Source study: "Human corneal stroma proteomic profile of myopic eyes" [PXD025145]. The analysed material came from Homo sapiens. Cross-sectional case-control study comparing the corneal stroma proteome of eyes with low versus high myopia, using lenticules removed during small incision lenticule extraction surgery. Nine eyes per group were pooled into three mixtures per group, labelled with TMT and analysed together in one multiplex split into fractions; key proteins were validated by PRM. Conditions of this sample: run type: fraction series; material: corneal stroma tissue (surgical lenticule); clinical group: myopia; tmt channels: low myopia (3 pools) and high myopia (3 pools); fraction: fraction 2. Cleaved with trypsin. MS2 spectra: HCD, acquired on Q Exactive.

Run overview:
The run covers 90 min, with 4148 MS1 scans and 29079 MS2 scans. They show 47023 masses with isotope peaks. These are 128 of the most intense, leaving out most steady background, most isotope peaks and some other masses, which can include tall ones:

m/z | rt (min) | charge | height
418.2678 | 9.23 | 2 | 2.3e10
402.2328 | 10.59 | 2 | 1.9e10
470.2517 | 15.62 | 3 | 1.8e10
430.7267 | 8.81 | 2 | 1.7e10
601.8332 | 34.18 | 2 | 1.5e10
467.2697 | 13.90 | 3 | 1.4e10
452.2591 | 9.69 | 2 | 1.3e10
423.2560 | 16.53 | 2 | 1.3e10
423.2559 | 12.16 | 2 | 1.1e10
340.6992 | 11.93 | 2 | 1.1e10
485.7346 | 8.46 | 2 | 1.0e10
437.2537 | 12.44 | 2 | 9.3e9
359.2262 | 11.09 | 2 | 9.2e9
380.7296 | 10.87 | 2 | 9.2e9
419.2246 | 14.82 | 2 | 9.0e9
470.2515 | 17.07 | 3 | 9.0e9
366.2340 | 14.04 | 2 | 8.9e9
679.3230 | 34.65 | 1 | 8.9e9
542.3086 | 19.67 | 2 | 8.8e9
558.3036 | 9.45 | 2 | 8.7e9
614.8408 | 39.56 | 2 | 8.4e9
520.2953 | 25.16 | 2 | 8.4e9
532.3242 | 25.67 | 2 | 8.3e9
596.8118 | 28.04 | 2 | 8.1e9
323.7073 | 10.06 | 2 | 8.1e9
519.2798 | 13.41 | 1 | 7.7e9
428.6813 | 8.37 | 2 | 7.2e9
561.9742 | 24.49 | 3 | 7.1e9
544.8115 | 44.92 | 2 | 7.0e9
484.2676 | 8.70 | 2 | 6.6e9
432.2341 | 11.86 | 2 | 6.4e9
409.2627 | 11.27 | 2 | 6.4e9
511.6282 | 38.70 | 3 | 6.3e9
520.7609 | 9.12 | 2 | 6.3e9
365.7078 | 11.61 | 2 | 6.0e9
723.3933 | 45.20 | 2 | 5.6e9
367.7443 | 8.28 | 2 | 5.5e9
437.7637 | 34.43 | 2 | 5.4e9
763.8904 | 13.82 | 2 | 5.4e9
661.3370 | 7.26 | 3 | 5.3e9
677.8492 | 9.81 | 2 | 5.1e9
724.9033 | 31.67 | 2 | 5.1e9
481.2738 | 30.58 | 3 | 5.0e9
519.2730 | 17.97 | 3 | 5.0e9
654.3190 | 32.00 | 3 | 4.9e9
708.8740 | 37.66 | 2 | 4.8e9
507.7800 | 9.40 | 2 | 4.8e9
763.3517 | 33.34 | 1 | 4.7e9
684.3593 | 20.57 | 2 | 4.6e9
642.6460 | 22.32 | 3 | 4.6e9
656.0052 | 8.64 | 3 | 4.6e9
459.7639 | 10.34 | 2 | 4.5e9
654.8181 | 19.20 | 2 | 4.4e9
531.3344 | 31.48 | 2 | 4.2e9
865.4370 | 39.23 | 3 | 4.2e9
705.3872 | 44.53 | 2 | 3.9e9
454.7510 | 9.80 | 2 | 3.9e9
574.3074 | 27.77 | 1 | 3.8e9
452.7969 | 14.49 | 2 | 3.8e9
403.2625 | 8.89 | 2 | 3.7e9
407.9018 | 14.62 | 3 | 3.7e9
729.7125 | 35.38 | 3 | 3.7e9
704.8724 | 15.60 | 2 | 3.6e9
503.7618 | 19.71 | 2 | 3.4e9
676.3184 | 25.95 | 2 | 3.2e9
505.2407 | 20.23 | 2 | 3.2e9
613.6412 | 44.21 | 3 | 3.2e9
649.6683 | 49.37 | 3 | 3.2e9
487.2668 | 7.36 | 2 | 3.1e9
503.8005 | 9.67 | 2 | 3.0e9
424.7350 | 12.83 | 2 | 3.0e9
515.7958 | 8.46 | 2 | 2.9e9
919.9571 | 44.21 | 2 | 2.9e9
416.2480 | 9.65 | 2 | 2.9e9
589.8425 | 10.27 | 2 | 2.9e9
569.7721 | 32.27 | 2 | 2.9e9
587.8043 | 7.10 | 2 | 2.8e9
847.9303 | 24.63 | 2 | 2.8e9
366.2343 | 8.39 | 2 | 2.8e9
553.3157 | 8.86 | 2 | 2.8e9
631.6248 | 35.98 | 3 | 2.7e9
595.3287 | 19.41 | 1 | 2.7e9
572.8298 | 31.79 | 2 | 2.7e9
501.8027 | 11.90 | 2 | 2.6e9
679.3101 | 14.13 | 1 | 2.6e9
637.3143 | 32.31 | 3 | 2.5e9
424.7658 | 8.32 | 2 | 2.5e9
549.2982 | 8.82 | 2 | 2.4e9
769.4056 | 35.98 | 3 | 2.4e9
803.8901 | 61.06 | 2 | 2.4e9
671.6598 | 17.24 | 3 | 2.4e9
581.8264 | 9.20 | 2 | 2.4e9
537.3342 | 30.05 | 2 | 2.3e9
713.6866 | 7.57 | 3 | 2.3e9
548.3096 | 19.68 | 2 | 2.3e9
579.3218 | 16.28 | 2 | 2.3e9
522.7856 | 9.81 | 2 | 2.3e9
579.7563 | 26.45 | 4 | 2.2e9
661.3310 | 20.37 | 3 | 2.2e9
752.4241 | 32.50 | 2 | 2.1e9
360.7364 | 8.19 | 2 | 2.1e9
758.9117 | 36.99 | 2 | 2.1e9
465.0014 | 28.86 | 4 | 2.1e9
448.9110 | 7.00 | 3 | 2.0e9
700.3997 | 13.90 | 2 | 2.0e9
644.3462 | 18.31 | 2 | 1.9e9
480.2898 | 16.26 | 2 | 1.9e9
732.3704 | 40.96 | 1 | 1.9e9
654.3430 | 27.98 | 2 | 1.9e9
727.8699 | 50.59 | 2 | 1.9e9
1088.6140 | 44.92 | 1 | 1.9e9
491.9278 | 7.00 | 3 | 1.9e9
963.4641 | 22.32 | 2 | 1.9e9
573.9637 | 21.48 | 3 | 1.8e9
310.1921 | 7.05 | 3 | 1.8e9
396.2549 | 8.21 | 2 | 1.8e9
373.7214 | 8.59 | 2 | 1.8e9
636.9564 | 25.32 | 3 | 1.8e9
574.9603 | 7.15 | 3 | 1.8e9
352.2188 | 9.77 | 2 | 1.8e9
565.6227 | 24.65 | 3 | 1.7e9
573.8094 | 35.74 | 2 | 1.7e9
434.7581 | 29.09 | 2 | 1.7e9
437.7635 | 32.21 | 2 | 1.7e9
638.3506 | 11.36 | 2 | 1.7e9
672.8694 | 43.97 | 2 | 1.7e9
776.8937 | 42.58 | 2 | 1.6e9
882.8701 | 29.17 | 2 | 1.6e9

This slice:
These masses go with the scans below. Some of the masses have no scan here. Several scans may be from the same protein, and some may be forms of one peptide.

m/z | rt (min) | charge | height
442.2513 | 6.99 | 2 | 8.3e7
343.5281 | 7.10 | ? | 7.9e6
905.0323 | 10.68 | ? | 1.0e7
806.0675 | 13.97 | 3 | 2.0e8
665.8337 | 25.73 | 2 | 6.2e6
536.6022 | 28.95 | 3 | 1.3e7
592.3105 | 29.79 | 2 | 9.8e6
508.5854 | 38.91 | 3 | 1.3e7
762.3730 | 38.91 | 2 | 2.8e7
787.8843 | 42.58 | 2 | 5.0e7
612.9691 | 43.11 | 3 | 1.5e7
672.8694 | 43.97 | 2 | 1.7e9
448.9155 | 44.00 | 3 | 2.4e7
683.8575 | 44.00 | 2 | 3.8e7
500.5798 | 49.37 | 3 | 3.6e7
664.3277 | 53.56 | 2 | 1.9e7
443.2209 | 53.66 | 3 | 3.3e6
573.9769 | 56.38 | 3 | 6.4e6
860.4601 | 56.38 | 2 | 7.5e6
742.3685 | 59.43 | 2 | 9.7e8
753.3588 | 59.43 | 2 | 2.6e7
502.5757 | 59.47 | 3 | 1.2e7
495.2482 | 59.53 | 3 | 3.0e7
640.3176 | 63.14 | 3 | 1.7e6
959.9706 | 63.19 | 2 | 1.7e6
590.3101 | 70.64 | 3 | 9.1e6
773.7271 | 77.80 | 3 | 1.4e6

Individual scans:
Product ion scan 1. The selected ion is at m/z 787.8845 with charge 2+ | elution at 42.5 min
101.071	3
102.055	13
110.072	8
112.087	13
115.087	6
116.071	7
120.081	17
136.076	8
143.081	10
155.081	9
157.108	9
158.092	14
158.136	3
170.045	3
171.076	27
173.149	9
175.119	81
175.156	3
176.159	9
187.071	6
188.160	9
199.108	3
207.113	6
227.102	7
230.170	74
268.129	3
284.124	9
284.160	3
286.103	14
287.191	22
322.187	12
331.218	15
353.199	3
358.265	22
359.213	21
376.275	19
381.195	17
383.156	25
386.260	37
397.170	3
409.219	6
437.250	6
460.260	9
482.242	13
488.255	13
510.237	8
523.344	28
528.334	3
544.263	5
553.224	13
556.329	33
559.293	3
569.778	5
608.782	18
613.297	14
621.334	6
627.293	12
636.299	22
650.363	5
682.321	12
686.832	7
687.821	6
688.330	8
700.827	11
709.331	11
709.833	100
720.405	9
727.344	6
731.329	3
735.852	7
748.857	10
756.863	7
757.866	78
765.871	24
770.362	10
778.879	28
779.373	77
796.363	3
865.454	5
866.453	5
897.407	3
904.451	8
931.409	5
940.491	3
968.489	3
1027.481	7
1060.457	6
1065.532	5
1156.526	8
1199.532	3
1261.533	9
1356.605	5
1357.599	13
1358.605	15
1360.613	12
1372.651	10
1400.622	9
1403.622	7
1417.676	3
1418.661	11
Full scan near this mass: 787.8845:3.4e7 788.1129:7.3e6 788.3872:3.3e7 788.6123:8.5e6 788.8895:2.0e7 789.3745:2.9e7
Top hit: no confident match

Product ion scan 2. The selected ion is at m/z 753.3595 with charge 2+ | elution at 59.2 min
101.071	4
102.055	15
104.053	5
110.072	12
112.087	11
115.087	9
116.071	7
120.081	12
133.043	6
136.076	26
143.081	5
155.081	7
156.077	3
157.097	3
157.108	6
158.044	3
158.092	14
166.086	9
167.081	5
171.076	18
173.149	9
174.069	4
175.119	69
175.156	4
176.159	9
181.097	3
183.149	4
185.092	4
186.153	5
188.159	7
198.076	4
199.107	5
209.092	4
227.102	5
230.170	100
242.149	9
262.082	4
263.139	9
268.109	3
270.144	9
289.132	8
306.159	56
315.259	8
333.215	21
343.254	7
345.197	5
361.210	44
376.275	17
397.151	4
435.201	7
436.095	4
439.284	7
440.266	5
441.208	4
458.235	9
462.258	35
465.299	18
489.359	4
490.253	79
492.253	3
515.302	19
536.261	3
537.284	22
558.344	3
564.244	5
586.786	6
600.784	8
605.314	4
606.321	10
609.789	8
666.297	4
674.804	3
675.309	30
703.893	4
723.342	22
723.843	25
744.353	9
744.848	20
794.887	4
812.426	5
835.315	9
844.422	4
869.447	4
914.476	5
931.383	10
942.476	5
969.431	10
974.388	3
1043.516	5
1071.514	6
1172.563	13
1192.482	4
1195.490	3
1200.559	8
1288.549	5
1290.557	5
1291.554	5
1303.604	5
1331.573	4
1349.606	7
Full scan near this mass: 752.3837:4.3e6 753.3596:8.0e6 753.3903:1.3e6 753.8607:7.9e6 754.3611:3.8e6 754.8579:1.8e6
Top hit: [TMT6plex]-LGDLYEEEMR + a sodium ion in place of a proton (+21.982 Da) (site open) (prob. 90%)
Fragment assignments:
immonium E 102.055
immonium M 104.053
immonium R-NH3 112.087
immonium Y 136.076
y_1-H2O 157.108
y_1-NH3 158.092
y_1 175.119
tag ion 230.170
y_2-NH3 289.132
y_2 306.159
a_1 315.259
b_1 343.254
y_3 435.201
b_3 537.284
y_4 564.244
parent-H2O(2+) 744.353
parent-NH3(2+) 744.848
a_6 914.476
b_6 942.476
y_7 969.431
a_7 1043.516
b_7 1071.514
a_8 1172.563
b_8 1200.559

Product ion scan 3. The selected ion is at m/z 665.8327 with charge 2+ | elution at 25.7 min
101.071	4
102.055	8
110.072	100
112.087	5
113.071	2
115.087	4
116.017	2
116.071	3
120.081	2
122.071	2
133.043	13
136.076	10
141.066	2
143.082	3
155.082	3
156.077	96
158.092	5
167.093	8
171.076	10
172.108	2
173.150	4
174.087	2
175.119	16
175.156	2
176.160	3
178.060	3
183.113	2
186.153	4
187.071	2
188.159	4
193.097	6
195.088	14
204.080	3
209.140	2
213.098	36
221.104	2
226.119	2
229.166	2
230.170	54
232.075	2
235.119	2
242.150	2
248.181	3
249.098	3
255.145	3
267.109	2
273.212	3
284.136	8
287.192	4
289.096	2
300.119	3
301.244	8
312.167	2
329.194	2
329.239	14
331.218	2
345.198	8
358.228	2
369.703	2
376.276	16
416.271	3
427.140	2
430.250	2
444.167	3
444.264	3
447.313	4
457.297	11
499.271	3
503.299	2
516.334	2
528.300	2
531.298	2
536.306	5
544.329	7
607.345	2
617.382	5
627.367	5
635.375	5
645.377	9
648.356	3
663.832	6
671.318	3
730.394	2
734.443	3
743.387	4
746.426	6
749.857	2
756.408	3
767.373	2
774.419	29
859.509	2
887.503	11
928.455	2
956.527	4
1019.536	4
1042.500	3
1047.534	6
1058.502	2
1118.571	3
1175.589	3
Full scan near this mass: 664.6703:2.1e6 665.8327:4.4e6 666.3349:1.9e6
Top hit: [TMT6plex]-VQSTELC[Carbamidomethyl]AGH (prob. 99%)
Fragment assignments:
immonium Q 101.071
immonium E 102.055
immonium H 110.072
immonium C(cam) 133.043
y_1 156.077
y_2-H2O 195.088
internal C[Carbamidomethyl]A-CO 204.080
y_2 213.098
tag ion 230.170
internal C[Carbamidomethyl]A 232.075
y_3 284.136
internal C[Carbamidomethyl]AG 289.096
a_1 301.244
b_1 329.239
y_4 444.167
b_2 457.297
a_3 516.334
b_3 544.329
a_4 617.382
b_4-H2O 627.367
b_4 645.377
a_5 746.426
b_5-H2O 756.408
b_5 774.419
a_6 859.509
b_6 887.503
a_7 1019.536
b_7 1047.534
b_8 1118.571
b_9 1175.589

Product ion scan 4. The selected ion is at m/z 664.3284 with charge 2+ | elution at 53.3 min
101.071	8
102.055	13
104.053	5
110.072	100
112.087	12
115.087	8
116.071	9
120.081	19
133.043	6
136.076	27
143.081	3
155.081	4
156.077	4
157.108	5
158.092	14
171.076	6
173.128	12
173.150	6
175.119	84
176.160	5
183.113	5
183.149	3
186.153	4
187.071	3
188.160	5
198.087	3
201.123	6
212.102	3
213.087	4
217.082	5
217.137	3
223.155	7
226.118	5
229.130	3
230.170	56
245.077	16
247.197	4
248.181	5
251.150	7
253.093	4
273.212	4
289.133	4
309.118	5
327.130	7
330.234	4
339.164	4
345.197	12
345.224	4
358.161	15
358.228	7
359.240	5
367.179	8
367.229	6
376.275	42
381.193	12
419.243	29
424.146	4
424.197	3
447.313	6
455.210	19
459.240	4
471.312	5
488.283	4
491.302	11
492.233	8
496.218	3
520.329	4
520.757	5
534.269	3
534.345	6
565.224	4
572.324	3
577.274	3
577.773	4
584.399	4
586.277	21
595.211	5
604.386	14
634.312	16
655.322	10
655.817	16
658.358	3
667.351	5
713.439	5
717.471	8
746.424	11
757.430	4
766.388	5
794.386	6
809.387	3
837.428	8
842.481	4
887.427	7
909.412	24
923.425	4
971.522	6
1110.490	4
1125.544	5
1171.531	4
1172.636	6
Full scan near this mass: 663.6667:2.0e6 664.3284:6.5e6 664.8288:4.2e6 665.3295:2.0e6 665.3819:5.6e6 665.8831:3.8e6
Top hit: [TMT6plex]-DNLAEDIMR + a sodium ion in place of a proton (+21.982 Da) (site open) (prob. 90%)
Fragment assignments:
immonium M 104.053
immonium R-NH3 112.087
y_1-H2O 157.108
y_1-NH3 158.092
y_1 175.119
tag ion 230.170
y_2-NH3 289.133
b_1 345.197
y_3 419.243
b_2 459.240
y_8(2+) 492.233
y_4 534.269
b_3 572.324
parent-H2O(2+) 655.322
parent-NH3(2+) 655.817
a_5 766.388
b_5 794.386
b_6 909.412

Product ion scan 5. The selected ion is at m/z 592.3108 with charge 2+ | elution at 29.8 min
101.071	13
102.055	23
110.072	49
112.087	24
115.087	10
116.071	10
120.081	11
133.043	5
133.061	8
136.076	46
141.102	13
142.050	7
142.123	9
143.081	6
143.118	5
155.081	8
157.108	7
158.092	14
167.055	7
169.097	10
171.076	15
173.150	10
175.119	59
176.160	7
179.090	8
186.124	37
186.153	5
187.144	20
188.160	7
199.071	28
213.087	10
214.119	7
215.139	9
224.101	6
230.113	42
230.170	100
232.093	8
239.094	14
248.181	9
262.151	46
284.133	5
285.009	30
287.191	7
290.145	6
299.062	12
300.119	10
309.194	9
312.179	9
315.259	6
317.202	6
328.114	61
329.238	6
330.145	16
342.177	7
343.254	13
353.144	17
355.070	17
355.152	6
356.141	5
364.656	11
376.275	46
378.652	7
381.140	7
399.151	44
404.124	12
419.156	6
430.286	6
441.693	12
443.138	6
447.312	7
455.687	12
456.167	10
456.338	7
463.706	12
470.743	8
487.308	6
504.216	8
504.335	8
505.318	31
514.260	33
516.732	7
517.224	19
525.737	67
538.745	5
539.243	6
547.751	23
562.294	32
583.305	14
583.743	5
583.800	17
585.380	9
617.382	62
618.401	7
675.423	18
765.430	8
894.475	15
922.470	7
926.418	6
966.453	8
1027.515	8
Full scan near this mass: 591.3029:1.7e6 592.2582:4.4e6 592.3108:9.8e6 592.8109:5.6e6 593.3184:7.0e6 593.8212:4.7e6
Top hit: none found

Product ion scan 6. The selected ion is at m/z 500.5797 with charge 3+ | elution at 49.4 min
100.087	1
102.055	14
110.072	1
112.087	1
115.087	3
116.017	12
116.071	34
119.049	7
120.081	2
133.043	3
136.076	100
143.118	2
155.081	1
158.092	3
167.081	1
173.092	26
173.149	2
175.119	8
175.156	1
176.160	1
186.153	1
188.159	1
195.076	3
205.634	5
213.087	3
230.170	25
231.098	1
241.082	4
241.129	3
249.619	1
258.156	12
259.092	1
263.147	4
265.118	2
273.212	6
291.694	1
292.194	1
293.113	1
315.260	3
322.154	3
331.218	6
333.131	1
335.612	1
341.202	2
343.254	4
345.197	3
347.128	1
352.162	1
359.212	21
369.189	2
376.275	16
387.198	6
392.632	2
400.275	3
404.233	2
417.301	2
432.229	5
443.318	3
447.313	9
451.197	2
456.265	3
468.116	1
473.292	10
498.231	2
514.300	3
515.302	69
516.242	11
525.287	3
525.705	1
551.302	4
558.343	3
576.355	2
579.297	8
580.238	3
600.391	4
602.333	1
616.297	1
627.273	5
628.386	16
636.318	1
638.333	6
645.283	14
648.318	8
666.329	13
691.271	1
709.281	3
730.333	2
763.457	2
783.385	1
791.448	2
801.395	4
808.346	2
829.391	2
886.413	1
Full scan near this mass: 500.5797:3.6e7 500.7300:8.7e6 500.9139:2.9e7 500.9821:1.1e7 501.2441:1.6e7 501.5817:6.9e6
Top hit: [TMT6plex]-LGDLYEEEM[Oxidation]R (prob. 99%)
Fragment assignments:
immonium E 102.055
immonium R-NH3 112.087
immonium Y 136.076
y_1-NH3 158.092
y_1 175.119
tag ion 230.170
y_2-CH4SO 258.156
a_1 315.260
y_2 322.154
b_1 343.254
y_3-CH4SO 387.198
b_2 400.275
y_3 451.197
b_3 515.302
y_4-CH4SO 516.242
y_4 580.238
a_4 600.391
b_4 628.386
y_5-CH4SO 645.283
y_5-H2O 691.271
y_5 709.281
a_5 763.457
b_5 791.448
y_6-CH4SO 808.346

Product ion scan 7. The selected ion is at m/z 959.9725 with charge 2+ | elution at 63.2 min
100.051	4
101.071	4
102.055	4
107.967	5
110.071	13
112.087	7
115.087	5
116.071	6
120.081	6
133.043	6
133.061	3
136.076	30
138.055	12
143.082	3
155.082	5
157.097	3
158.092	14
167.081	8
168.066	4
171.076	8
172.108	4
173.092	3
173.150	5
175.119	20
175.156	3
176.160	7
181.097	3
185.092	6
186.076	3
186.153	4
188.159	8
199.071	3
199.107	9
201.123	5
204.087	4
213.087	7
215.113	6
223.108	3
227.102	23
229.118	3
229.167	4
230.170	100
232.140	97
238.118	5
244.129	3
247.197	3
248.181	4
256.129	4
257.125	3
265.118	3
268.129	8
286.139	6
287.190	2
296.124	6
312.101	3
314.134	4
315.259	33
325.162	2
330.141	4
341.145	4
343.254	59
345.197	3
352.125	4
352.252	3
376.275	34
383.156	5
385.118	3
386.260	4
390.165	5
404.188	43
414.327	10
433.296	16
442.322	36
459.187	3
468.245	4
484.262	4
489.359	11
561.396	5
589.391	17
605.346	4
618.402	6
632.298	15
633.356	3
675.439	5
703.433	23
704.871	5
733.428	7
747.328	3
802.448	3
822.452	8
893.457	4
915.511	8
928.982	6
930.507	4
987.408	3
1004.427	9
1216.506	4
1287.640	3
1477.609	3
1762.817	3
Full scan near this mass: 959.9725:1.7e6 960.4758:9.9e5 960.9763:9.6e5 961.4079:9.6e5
Top hit: [TMT6plex]-LVFNPDQEDLDGDGR (prob. 99%)
Fragment assignments:
immonium Q 101.071
immonium E 102.055
immonium R-NH3 112.087
immonium F 120.081
y_1-NH3 158.092
y_1 175.119
internal PD-CO 185.092
internal DL-CO 201.123
internal PD 213.087
y_2-NH3 215.113
internal DL 229.118
tag ion 230.170
y_2 232.140
internal LDG 286.139
a_1 315.259
y_3-NH3 330.141
internal PDQ 341.145
b_1 343.254
y_4 404.188
a_2 414.327
b_2 442.322
a_3 561.396
b_3 589.391
y_6 632.298
a_4 675.439
b_4 703.433
y_7 747.328
b_6 915.511
y_9-NH3 987.408
y_9 1004.427
y_11 1216.506
b_9 1287.640
y_13 1477.609

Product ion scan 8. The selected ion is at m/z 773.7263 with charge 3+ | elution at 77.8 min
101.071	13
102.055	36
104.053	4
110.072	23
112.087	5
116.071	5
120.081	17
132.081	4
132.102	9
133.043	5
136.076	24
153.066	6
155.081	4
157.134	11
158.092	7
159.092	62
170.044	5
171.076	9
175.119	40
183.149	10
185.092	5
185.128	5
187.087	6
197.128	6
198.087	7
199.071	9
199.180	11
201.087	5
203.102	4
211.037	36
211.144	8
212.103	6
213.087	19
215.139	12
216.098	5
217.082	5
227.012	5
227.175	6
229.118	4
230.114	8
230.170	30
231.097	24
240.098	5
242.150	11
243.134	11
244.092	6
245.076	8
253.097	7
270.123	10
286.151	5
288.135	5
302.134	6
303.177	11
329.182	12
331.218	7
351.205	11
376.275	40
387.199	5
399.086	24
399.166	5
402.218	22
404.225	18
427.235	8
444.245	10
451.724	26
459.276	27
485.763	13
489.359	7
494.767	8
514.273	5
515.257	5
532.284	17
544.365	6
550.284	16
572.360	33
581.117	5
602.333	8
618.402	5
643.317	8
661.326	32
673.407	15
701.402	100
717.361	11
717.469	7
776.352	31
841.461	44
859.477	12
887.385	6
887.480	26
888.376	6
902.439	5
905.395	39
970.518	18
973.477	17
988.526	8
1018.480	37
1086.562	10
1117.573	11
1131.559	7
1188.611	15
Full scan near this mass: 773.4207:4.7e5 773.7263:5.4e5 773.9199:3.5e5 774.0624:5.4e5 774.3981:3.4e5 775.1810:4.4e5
Top hit: [TMT6plex]-TQLEWTEAILEDEQTQR (prob. 99%)
Fragment assignments:
immonium Q 101.071
immonium E 102.055
immonium R-NH3 112.087
internal AI-CO 157.134
y_1-NH3 158.092
immonium W 159.092
y_1 175.119
internal AI 185.128
internal IL-CO 199.180
internal EA 201.087
internal TE-CO 203.102
internal QT-H2O 212.103
internal TE-H2O 213.087
internal LE-CO 215.139
internal ED-CO 217.082
internal IL 227.175
internal QT 230.114
tag ion 230.170
internal TE 231.097
internal QL 242.150
internal LE 243.134
internal ED 245.076
internal WT-H2O 270.123
y_2-NH3 286.151
internal WT 288.135
internal TEA 302.134
y_2 303.177
b_1 331.218
y_3-NH3 387.199
y_3 404.225
b_2 459.276
y_4-H2O 514.273
y_4-NH3 515.257
y_4 532.284
a_3 544.365
b_3 572.360
y_5-H2O 643.317
y_5 661.326
a_4 673.407
b_4 701.402
y_6 776.352
y_7-H2O 887.385
b_5 887.480
y_7-NH3 888.376
y_7 905.395
b_6-H2O 970.518
b_6 988.526
y_8 1018.480
b_7 1117.573
y_9 1131.559
b_8 1188.611

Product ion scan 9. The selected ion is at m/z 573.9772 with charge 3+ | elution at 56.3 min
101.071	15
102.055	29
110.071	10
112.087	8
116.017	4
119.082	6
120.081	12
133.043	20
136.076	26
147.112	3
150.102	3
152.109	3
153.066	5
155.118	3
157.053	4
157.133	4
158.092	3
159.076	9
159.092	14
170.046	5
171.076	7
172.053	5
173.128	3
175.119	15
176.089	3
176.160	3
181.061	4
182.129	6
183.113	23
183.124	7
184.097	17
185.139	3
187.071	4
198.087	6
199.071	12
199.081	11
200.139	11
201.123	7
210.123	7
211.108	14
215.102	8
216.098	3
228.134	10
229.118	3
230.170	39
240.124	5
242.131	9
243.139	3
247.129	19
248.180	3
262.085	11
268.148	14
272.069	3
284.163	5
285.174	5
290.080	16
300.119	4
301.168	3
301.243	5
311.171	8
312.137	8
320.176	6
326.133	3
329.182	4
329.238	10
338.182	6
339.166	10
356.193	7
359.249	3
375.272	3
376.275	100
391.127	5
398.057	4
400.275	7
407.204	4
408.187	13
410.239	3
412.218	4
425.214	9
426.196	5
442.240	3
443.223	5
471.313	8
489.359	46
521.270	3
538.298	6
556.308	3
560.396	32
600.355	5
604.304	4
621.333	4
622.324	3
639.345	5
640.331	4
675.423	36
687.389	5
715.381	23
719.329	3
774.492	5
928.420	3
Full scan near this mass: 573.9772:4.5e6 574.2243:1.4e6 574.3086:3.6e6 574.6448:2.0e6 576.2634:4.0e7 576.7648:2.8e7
Top hit: QVQSLTC[Carbamidomethyl]EVDALK[TMT6plex] (prob. 99%)
Fragment assignments:
a_1 101.071
immonium E 102.055
immonium C(cam) 133.043
a_2 200.139
b_2-H2O 210.123
b_2-NH3 211.108
b_2 228.134
tag ion 230.170
internal QSL-H2O 311.171
internal QSL 329.182
b_3-H2O 338.182
b_3-NH3 339.166
b_3 356.193
y_1-NH3 359.249
y_1 376.275
internal TC[Carbamidomethyl]E 391.127
b_4-H2O 425.214
b_4-NH3 426.196
b_4 443.223
y_2 489.359
b_5-H2O 538.298
b_5 556.308
y_3 560.396
y_9(2+) 639.345
b_6-NH3 640.331
y_4 675.423
y_5 774.492
b_8-H2O 928.420

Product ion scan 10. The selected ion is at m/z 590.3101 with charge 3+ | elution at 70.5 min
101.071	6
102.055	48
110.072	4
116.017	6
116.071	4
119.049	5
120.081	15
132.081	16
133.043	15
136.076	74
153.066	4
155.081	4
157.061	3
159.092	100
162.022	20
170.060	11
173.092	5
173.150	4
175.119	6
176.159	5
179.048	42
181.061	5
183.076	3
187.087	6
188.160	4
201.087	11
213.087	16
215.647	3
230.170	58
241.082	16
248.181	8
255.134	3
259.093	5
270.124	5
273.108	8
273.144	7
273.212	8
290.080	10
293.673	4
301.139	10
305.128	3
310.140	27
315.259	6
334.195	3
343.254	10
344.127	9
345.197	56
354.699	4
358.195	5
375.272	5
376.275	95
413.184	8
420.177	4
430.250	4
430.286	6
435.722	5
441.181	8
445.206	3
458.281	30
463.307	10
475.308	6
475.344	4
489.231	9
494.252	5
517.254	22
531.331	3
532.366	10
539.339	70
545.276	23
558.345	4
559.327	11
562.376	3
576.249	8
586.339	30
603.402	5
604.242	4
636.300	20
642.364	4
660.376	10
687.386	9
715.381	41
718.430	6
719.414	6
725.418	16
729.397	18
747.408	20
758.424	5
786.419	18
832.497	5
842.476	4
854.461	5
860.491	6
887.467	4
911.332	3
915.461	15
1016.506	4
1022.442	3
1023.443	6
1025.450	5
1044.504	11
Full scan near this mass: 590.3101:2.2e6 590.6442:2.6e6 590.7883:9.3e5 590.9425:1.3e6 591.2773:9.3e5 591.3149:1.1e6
Top hit: [TMT6plex]-N[Deamidated]LQEAEEWYK[TMT6plex] (prob. 99%)
Fragment assignments:
immonium Q 101.071
immonium E 102.055
immonium Y 136.076
immonium W 159.092
internal EA-CO 173.092
internal EA-H2O 183.076
internal EA 201.087
tag ion 230.170
internal EE-H2O 241.082
internal EE 259.093
b_1 345.197
y_3-NH3(2+) 354.699
y_1 376.275
a_2 430.286
b_2 458.281
y_2 539.339
a_3 558.345
b_3 586.339
a_4 687.386
b_4 715.381
y_3 725.418
a_5 758.424
b_5 786.419
y_4 854.461
a_6 887.467
b_6 915.461
a_7 1016.506
b_7 1044.504

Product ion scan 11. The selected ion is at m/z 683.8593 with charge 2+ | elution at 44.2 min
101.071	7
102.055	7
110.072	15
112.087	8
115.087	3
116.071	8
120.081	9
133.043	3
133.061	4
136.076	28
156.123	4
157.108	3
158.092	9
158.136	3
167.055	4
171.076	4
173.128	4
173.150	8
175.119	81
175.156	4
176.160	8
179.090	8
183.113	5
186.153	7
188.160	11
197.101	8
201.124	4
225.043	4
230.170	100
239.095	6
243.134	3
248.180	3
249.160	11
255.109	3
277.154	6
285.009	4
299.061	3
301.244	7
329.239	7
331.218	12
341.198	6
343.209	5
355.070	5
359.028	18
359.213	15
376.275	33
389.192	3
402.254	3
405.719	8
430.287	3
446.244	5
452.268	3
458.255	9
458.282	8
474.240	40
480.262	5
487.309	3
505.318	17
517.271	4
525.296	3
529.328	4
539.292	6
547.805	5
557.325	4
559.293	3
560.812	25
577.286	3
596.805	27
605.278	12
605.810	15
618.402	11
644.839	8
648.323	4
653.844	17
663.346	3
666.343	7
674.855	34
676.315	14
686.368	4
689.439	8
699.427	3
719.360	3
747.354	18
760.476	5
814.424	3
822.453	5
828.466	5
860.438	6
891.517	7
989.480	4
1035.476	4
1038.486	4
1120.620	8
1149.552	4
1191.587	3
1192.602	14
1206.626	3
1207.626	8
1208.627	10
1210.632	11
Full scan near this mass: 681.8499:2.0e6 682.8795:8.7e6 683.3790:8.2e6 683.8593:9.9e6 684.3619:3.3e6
Top hit: [TMT6plex]-VELQELNDR, carrying a sodium ion in place of a proton (+21.982 Da) at an undetermined site (prob. 90%)
Fragment assignments:
immonium Q 101.071
immonium E 102.055
immonium R-NH3 112.087
y_1-H2O 157.108
y_1-NH3 158.092
y_1 175.119
tag ion 230.170
a_1 301.244
b_1 329.239
a_2 430.287
b_2 458.282
y_4 517.271
parent-H2O(2+) 674.855
b_4 699.427
y_8 1038.486
b_8 1192.602

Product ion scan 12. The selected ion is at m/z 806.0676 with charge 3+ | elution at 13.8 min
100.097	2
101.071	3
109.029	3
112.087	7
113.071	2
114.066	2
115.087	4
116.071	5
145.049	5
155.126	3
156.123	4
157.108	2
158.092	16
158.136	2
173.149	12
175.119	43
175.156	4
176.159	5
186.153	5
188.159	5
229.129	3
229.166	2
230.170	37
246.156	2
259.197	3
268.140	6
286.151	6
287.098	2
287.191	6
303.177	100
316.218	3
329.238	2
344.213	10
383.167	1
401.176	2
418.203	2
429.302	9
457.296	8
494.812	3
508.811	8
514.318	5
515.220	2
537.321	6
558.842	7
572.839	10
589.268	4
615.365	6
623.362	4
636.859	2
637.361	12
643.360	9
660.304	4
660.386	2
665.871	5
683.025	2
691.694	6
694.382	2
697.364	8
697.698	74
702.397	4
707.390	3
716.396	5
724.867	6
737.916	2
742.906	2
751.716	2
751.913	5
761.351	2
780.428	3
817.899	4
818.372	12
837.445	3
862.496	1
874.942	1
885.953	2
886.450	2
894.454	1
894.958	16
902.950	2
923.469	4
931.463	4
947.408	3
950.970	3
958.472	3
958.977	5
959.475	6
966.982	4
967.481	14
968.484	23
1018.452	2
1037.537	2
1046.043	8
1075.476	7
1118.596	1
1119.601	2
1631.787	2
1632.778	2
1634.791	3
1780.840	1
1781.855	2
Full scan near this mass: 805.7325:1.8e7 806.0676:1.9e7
Top hit: not identified

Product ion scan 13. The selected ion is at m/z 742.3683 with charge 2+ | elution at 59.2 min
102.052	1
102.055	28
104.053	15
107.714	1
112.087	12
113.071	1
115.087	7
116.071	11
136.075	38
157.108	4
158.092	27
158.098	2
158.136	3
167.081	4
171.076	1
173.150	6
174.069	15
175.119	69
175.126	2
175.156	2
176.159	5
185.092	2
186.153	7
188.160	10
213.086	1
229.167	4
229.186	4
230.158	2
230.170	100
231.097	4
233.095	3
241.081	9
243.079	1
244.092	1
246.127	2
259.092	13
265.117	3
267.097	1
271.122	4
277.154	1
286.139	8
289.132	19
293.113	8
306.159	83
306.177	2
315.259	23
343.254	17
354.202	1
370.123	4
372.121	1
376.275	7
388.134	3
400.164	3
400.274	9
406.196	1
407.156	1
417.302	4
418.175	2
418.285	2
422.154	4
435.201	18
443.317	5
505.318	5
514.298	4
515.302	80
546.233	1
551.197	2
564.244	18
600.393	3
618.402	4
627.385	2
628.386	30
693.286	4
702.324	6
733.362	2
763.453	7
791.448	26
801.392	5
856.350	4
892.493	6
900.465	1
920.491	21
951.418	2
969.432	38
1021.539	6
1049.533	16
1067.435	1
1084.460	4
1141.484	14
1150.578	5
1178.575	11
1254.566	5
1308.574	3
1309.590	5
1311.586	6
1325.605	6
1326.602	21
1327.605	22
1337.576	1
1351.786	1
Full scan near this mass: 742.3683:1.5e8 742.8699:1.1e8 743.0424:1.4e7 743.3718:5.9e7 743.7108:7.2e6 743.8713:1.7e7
Compared with scan 6, this peptide measures about 16.00 Da lighter. The peaks in common include that scan's b_1, b_2, b_3, b_4, b_5 and y_1. Shifted by that mass: that scan's y_2 to 306.159, y_3 to 435.201, y_4 to 564.244, y_5 to 693.286.
Top hit: [TMT6plex]-LGDLYEEEMR (prob. 99%)
Fragment assignments:
immonium E 102.055
immonium M 104.053
immonium R-NH3 112.087
immonium Y 136.075
y_1-H2O 157.108
y_1-NH3 158.092
y_1 175.119
tag ion 230.170
internal EE-CO 231.097
internal EE-H2O 241.081
internal EE 259.092
internal YE-CO 265.117
internal LY 277.154
internal GDL 286.139
y_2-NH3 289.132
internal YE 293.113
y_2 306.159
a_1 315.259
b_1 343.254
internal EEE-H2O 370.123
internal EEE 388.134
b_2 400.274
internal LYE 406.196
y_3-NH3 418.175
internal YEE 422.154
y_3 435.201
b_3 515.302
y_4-H2O 546.233
internal YEEE 551.197
y_4 564.244
a_4 600.393
b_4 628.386
y_5 693.286
parent-H2O(2+) 733.362
a_5 763.453
b_5 791.448
y_6 856.350
a_6 892.493
b_6 920.491
y_7-H2O 951.418
y_7 969.432
a_7 1021.539
b_7 1049.533
y_8-NH3 1067.435
y_8 1084.460
y_9 1141.484
a_8 1150.578
b_8 1178.575

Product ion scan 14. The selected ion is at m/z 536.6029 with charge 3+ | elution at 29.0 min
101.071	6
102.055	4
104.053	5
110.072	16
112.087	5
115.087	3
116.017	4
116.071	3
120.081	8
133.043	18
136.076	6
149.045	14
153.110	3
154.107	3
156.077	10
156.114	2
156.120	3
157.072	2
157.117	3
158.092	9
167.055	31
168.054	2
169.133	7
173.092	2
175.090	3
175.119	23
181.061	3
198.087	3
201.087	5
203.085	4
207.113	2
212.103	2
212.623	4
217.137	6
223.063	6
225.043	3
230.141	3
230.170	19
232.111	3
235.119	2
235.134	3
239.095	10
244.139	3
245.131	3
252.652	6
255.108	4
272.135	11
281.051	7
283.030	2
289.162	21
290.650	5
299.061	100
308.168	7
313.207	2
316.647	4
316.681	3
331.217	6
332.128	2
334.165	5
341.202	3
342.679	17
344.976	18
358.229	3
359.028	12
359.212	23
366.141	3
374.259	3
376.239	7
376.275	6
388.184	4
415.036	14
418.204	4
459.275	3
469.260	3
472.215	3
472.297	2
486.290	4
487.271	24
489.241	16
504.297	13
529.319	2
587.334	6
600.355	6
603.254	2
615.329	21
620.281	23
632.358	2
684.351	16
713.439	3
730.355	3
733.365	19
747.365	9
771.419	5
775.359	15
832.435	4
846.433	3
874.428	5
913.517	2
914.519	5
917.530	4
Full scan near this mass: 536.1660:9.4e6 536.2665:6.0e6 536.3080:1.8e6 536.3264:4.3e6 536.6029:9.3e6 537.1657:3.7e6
Top hit: [TMT6plex]-EQQC[Carbamidomethyl]VIMAENR isolated at M+1 (prob. 99%)
Fragment assignments:
immonium Q 101.071
immonium E 102.055
immonium M 104.053
immonium R-NH3 112.087
immonium C(cam) 133.043
y_1-NH3 158.092
y_1 175.119
tag ion 230.170
y_2-NH3 272.135
y_2 289.162
a_1 331.217
internal MAE 332.128
b_1 359.212
y_3 418.204
a_2 459.275
b_2-H2O 469.260
y_4-NH3 472.215
b_2 487.271
y_4 489.241
a_3 587.334
y_5-NH3 603.254
b_3 615.329
y_5 620.281
y_6 733.365
a_4 747.365
b_4 775.359
y_7 832.435
a_5 846.433
b_5 874.428

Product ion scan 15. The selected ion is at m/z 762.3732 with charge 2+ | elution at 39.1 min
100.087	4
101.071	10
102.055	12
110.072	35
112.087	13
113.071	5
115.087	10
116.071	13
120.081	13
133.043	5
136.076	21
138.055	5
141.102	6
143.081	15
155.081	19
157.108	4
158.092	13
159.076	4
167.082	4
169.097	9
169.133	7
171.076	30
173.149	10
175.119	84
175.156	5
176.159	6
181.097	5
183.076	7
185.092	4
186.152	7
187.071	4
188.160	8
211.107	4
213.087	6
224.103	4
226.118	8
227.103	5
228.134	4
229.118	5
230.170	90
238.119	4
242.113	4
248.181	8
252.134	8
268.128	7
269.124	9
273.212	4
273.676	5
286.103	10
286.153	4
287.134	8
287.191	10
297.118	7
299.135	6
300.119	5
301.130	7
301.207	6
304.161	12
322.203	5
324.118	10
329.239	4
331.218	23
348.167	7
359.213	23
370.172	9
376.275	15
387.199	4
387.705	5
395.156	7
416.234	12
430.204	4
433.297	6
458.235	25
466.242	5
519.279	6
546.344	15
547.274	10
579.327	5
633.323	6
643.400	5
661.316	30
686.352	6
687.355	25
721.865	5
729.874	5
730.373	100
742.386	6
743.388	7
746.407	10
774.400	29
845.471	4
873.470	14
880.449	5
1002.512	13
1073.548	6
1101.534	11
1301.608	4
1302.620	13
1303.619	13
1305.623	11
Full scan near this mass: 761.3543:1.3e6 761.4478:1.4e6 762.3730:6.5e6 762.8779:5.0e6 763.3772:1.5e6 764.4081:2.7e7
Top hit: [TMT6plex]-EGMNIVEAM[Oxidation]ER (prob. 99%)
Fragment assignments:
immonium E 102.055
immonium R-NH3 112.087
y_1-H2O 157.108
y_1-NH3 158.092
y_1 175.119
tag ion 230.170
y_2-H2O 286.153
y_2-NH3 287.134
y_2 304.161
a_1 331.218
b_1 359.213
y_3-CH4SO 387.199
b_2 416.234
y_4-CH4SO 458.235
a_3 519.279
b_3 547.274
a_4 633.323
b_4 661.316
parent-CH4SO(2+) 730.373
a_5 746.407
b_5 774.400
a_6 845.471
b_6 873.470
b_7 1002.512
b_8 1073.548
y_10-CH4SO 1101.534

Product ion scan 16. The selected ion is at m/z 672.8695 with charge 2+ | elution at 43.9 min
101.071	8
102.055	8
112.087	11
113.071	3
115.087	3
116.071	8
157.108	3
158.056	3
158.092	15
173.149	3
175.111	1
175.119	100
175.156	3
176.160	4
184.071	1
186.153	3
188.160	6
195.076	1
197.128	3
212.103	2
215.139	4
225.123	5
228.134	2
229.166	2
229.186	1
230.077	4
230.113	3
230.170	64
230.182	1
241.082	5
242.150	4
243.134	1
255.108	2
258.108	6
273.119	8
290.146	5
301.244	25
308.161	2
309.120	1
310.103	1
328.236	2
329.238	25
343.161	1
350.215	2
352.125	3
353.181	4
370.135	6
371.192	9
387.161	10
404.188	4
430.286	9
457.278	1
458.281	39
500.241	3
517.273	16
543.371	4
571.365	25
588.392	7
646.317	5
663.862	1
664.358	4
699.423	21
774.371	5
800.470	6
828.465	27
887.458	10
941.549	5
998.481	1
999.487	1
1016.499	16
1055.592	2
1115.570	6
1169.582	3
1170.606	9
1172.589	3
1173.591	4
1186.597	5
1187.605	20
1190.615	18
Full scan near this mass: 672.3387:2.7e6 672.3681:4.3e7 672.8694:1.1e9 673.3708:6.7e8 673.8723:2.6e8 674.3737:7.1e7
Relative to scan 11, this peptide measures about 21.98 Da lighter. Shared peaks include scan 11's b_1, b_2, b_4, y_1 and y_4. Shifted by that mass: that scan's y_8 to 1016.499.
Top hit: [TMT6plex]-VELQELNDR (prob. 99%)
Fragment assignments:
immonium Q 101.071
immonium E 102.055
immonium R-NH3 112.087
y_1-H2O 157.108
y_1-NH3 158.092
y_1 175.119
internal EL-CO 215.139
internal EL-H2O 225.123
internal LN 228.134
internal ND 230.077
internal QE-CO 230.113
tag ion 230.170
internal LQ 242.150
internal EL 243.134
internal QE 258.108
y_2-NH3 273.119
y_2 290.146
a_1 301.244
b_1 329.238
internal LND 343.161
internal ELQ-H2O 353.181
internal ELQ 371.192
y_3-NH3 387.161
y_3 404.188
a_2 430.286
b_2 458.281
y_4-NH3 500.241
y_4 517.273
a_3 543.371
b_3 571.365
y_5 646.317
parent-H2O(2+) 663.862
parent-NH3(2+) 664.358
b_4 699.423
y_6 774.371
a_5 800.470
b_5 828.465
y_7 887.458
b_6 941.549
y_8-H2O 998.481
y_8-H2O M+1 999.487
y_8 1016.499
b_7 1055.592

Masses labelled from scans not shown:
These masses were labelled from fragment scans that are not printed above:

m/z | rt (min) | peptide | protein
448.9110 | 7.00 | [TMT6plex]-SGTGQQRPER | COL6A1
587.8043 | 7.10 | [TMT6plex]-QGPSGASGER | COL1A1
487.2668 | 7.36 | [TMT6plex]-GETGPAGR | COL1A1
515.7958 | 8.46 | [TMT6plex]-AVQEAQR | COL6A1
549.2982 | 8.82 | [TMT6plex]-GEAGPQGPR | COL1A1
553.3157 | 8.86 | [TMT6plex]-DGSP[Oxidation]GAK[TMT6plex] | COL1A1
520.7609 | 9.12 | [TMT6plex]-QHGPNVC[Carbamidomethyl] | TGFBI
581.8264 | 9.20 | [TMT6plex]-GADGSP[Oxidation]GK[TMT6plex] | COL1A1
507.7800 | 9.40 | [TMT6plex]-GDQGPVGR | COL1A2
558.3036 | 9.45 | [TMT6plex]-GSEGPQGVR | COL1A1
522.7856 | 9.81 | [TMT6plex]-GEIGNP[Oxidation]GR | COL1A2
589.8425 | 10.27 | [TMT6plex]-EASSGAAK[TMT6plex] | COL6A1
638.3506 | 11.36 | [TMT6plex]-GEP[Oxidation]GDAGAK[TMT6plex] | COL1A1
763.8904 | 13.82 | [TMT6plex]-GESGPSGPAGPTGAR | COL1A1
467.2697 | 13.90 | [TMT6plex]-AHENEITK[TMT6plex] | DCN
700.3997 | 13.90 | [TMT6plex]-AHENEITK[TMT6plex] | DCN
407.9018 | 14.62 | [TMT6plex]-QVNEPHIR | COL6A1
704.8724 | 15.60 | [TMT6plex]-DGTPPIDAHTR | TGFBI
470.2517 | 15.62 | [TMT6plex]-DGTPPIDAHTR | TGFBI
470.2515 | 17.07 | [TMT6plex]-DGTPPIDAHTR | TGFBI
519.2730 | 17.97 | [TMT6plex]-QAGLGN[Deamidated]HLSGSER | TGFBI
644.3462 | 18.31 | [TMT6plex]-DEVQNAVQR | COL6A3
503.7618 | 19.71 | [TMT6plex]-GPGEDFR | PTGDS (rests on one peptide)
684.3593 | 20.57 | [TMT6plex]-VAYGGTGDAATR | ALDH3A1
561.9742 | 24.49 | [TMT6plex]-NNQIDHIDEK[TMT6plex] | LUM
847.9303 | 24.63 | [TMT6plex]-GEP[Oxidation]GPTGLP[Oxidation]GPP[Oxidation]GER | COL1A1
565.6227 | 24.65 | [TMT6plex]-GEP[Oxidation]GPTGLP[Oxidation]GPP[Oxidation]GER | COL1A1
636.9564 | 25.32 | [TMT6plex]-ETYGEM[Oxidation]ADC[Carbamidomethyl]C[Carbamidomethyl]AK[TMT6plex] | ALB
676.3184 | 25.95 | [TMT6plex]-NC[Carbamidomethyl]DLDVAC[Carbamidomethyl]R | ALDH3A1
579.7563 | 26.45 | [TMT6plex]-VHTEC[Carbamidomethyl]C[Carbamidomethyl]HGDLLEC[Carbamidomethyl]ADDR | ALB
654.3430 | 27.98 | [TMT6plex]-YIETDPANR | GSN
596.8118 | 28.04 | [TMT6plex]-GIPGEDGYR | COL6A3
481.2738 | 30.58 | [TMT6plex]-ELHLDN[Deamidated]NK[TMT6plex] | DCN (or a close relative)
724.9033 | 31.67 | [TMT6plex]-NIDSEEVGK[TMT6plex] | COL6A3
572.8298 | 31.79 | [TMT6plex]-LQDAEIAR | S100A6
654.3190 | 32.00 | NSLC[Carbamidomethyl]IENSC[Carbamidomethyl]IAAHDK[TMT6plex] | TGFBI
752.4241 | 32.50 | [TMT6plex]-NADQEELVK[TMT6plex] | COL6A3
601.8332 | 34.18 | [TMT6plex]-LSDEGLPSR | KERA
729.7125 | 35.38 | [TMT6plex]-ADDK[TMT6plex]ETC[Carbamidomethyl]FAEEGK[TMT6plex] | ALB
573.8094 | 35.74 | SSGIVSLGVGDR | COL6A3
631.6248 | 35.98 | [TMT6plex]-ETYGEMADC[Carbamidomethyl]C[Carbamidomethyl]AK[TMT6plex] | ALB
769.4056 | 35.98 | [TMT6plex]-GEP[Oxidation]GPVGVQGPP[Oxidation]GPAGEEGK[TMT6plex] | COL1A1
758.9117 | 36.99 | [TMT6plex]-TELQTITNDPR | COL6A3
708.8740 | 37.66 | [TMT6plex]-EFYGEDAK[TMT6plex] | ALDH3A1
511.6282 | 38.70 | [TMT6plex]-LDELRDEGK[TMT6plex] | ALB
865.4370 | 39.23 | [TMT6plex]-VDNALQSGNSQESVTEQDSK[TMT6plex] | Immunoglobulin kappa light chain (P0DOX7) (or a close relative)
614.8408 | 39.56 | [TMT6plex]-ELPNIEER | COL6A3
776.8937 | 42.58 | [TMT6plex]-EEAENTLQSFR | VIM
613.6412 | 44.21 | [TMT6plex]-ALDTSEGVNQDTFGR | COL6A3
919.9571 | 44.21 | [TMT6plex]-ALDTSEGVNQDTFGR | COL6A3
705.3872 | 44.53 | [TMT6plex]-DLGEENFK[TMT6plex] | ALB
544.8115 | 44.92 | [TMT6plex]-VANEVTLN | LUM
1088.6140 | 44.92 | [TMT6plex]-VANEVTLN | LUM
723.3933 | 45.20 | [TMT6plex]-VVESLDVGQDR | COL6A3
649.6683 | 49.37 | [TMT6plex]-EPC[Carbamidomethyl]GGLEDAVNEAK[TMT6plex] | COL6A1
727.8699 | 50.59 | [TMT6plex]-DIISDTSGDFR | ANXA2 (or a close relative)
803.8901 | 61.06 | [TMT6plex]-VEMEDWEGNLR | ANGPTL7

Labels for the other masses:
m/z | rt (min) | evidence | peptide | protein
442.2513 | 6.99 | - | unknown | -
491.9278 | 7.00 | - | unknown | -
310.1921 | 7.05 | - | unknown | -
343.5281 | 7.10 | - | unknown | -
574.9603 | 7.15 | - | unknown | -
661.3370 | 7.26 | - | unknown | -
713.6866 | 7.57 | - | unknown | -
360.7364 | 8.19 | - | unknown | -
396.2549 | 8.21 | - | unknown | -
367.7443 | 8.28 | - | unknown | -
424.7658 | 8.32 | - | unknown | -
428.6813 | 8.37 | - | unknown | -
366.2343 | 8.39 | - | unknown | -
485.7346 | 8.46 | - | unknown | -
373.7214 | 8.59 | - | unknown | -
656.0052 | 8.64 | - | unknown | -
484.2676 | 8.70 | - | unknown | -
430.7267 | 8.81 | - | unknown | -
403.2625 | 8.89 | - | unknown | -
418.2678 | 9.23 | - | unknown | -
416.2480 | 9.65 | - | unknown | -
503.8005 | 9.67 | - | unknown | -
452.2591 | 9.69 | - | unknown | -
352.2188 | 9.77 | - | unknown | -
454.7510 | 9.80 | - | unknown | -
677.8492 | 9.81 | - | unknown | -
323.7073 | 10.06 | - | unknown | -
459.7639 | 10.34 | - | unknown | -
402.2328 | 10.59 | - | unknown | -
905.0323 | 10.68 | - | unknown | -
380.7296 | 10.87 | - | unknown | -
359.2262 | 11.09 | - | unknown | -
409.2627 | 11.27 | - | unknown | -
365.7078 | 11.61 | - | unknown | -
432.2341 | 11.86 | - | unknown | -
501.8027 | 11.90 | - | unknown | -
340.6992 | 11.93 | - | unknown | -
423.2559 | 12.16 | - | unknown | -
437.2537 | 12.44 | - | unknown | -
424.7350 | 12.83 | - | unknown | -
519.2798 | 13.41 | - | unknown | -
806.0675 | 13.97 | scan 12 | unknown | -
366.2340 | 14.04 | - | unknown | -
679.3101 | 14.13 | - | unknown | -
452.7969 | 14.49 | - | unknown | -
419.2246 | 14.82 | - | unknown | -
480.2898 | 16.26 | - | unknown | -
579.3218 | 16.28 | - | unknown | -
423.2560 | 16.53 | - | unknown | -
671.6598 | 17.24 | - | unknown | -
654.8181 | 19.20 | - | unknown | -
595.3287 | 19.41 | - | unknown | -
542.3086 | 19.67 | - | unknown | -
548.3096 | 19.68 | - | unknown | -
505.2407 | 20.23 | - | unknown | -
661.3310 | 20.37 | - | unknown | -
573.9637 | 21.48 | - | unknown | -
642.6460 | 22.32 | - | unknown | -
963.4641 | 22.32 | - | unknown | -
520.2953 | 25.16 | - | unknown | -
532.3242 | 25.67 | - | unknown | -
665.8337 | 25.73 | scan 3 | [TMT6plex]-VQSTELC[Carbamidomethyl]AGH | PLG
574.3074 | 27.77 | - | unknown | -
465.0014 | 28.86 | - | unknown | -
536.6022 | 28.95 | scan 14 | [TMT6plex]-EQQC[Carbamidomethyl]VIMAENR isolated at M+1 | PLG (or a close relative)
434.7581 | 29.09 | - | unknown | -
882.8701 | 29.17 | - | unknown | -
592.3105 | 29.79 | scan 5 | unknown | -
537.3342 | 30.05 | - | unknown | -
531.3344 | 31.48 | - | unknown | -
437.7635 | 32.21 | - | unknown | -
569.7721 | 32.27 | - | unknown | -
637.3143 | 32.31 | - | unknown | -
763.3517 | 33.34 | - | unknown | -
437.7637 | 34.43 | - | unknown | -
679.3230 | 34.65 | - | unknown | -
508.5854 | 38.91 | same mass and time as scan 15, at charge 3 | [TMT6plex]-EGMNIVEAM[Oxidation]ER | PPIA
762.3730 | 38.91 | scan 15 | [TMT6plex]-EGMNIVEAM[Oxidation]ER | PPIA
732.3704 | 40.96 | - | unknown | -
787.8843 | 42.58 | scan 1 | unknown | -
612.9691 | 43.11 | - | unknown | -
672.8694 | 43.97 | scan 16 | [TMT6plex]-VELQELNDR | VIM (or a close relative)
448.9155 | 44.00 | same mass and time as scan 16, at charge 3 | [TMT6plex]-VELQELNDR | VIM (or a close relative)
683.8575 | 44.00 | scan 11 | [TMT6plex]-VELQELNDR and a sodium ion in place of a proton (+21.982 Da), position not fixed by the fragments | VIM (or a close relative)
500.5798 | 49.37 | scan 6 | [TMT6plex]-LGDLYEEEM[Oxidation]R | VIM
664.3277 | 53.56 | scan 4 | [TMT6plex]-DNLAEDIMR with a sodium ion in place of a proton (+21.982 Da); the site is not settled | VIM
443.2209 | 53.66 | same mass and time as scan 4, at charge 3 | [TMT6plex]-DNLAEDIMR + a sodium ion in place of a proton (+21.982 Da) (site open) | VIM
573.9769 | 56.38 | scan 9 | QVQSLTC[Carbamidomethyl]EVDALK[TMT6plex] | VIM
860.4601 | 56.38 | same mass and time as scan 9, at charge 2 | QVQSLTC[Carbamidomethyl]EVDALK[TMT6plex] | VIM
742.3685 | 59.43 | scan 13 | [TMT6plex]-LGDLYEEEMR | VIM
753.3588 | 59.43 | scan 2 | [TMT6plex]-LGDLYEEEMR with a sodium ion in place of a proton (+21.982 Da); the site is not settled | VIM
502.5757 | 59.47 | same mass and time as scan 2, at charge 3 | [TMT6plex]-LGDLYEEEMR and a sodium ion in place of a proton (+21.982 Da), position not fixed by the fragments | VIM
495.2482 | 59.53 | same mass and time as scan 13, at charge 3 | [TMT6plex]-LGDLYEEEMR | VIM
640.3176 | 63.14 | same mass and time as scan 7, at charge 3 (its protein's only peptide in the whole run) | [TMT6plex]-LVFNPDQEDLDGDGR | THBS2 (rests on one peptide)
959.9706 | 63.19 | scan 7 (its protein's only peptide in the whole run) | [TMT6plex]-LVFNPDQEDLDGDGR | THBS2 (rests on one peptide)
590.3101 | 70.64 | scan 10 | [TMT6plex]-N[Deamidated]LQEAEEWYK[TMT6plex] | VIM (or a close relative)
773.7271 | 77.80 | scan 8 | [TMT6plex]-TQLEWTEAILEDEQTQR | RRBP1

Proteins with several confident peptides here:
- Scans 2, 4, 6, 9, 10, 11, 13 and 16: 5 peptides of Vimentin (VIM, P08670). These scans cover residues 105-113, 146-155, 176-184, 283-292 and 322-334 of its 466 residues. 2 of the peptides could also come from a close relative.
- Scans 3 and 14: 2 peptides of Plasminogen (PLG, P00747). These scans cover residues 70-80 and 739-748 of its 810 residues. 1 of the peptides could also come from a close relative.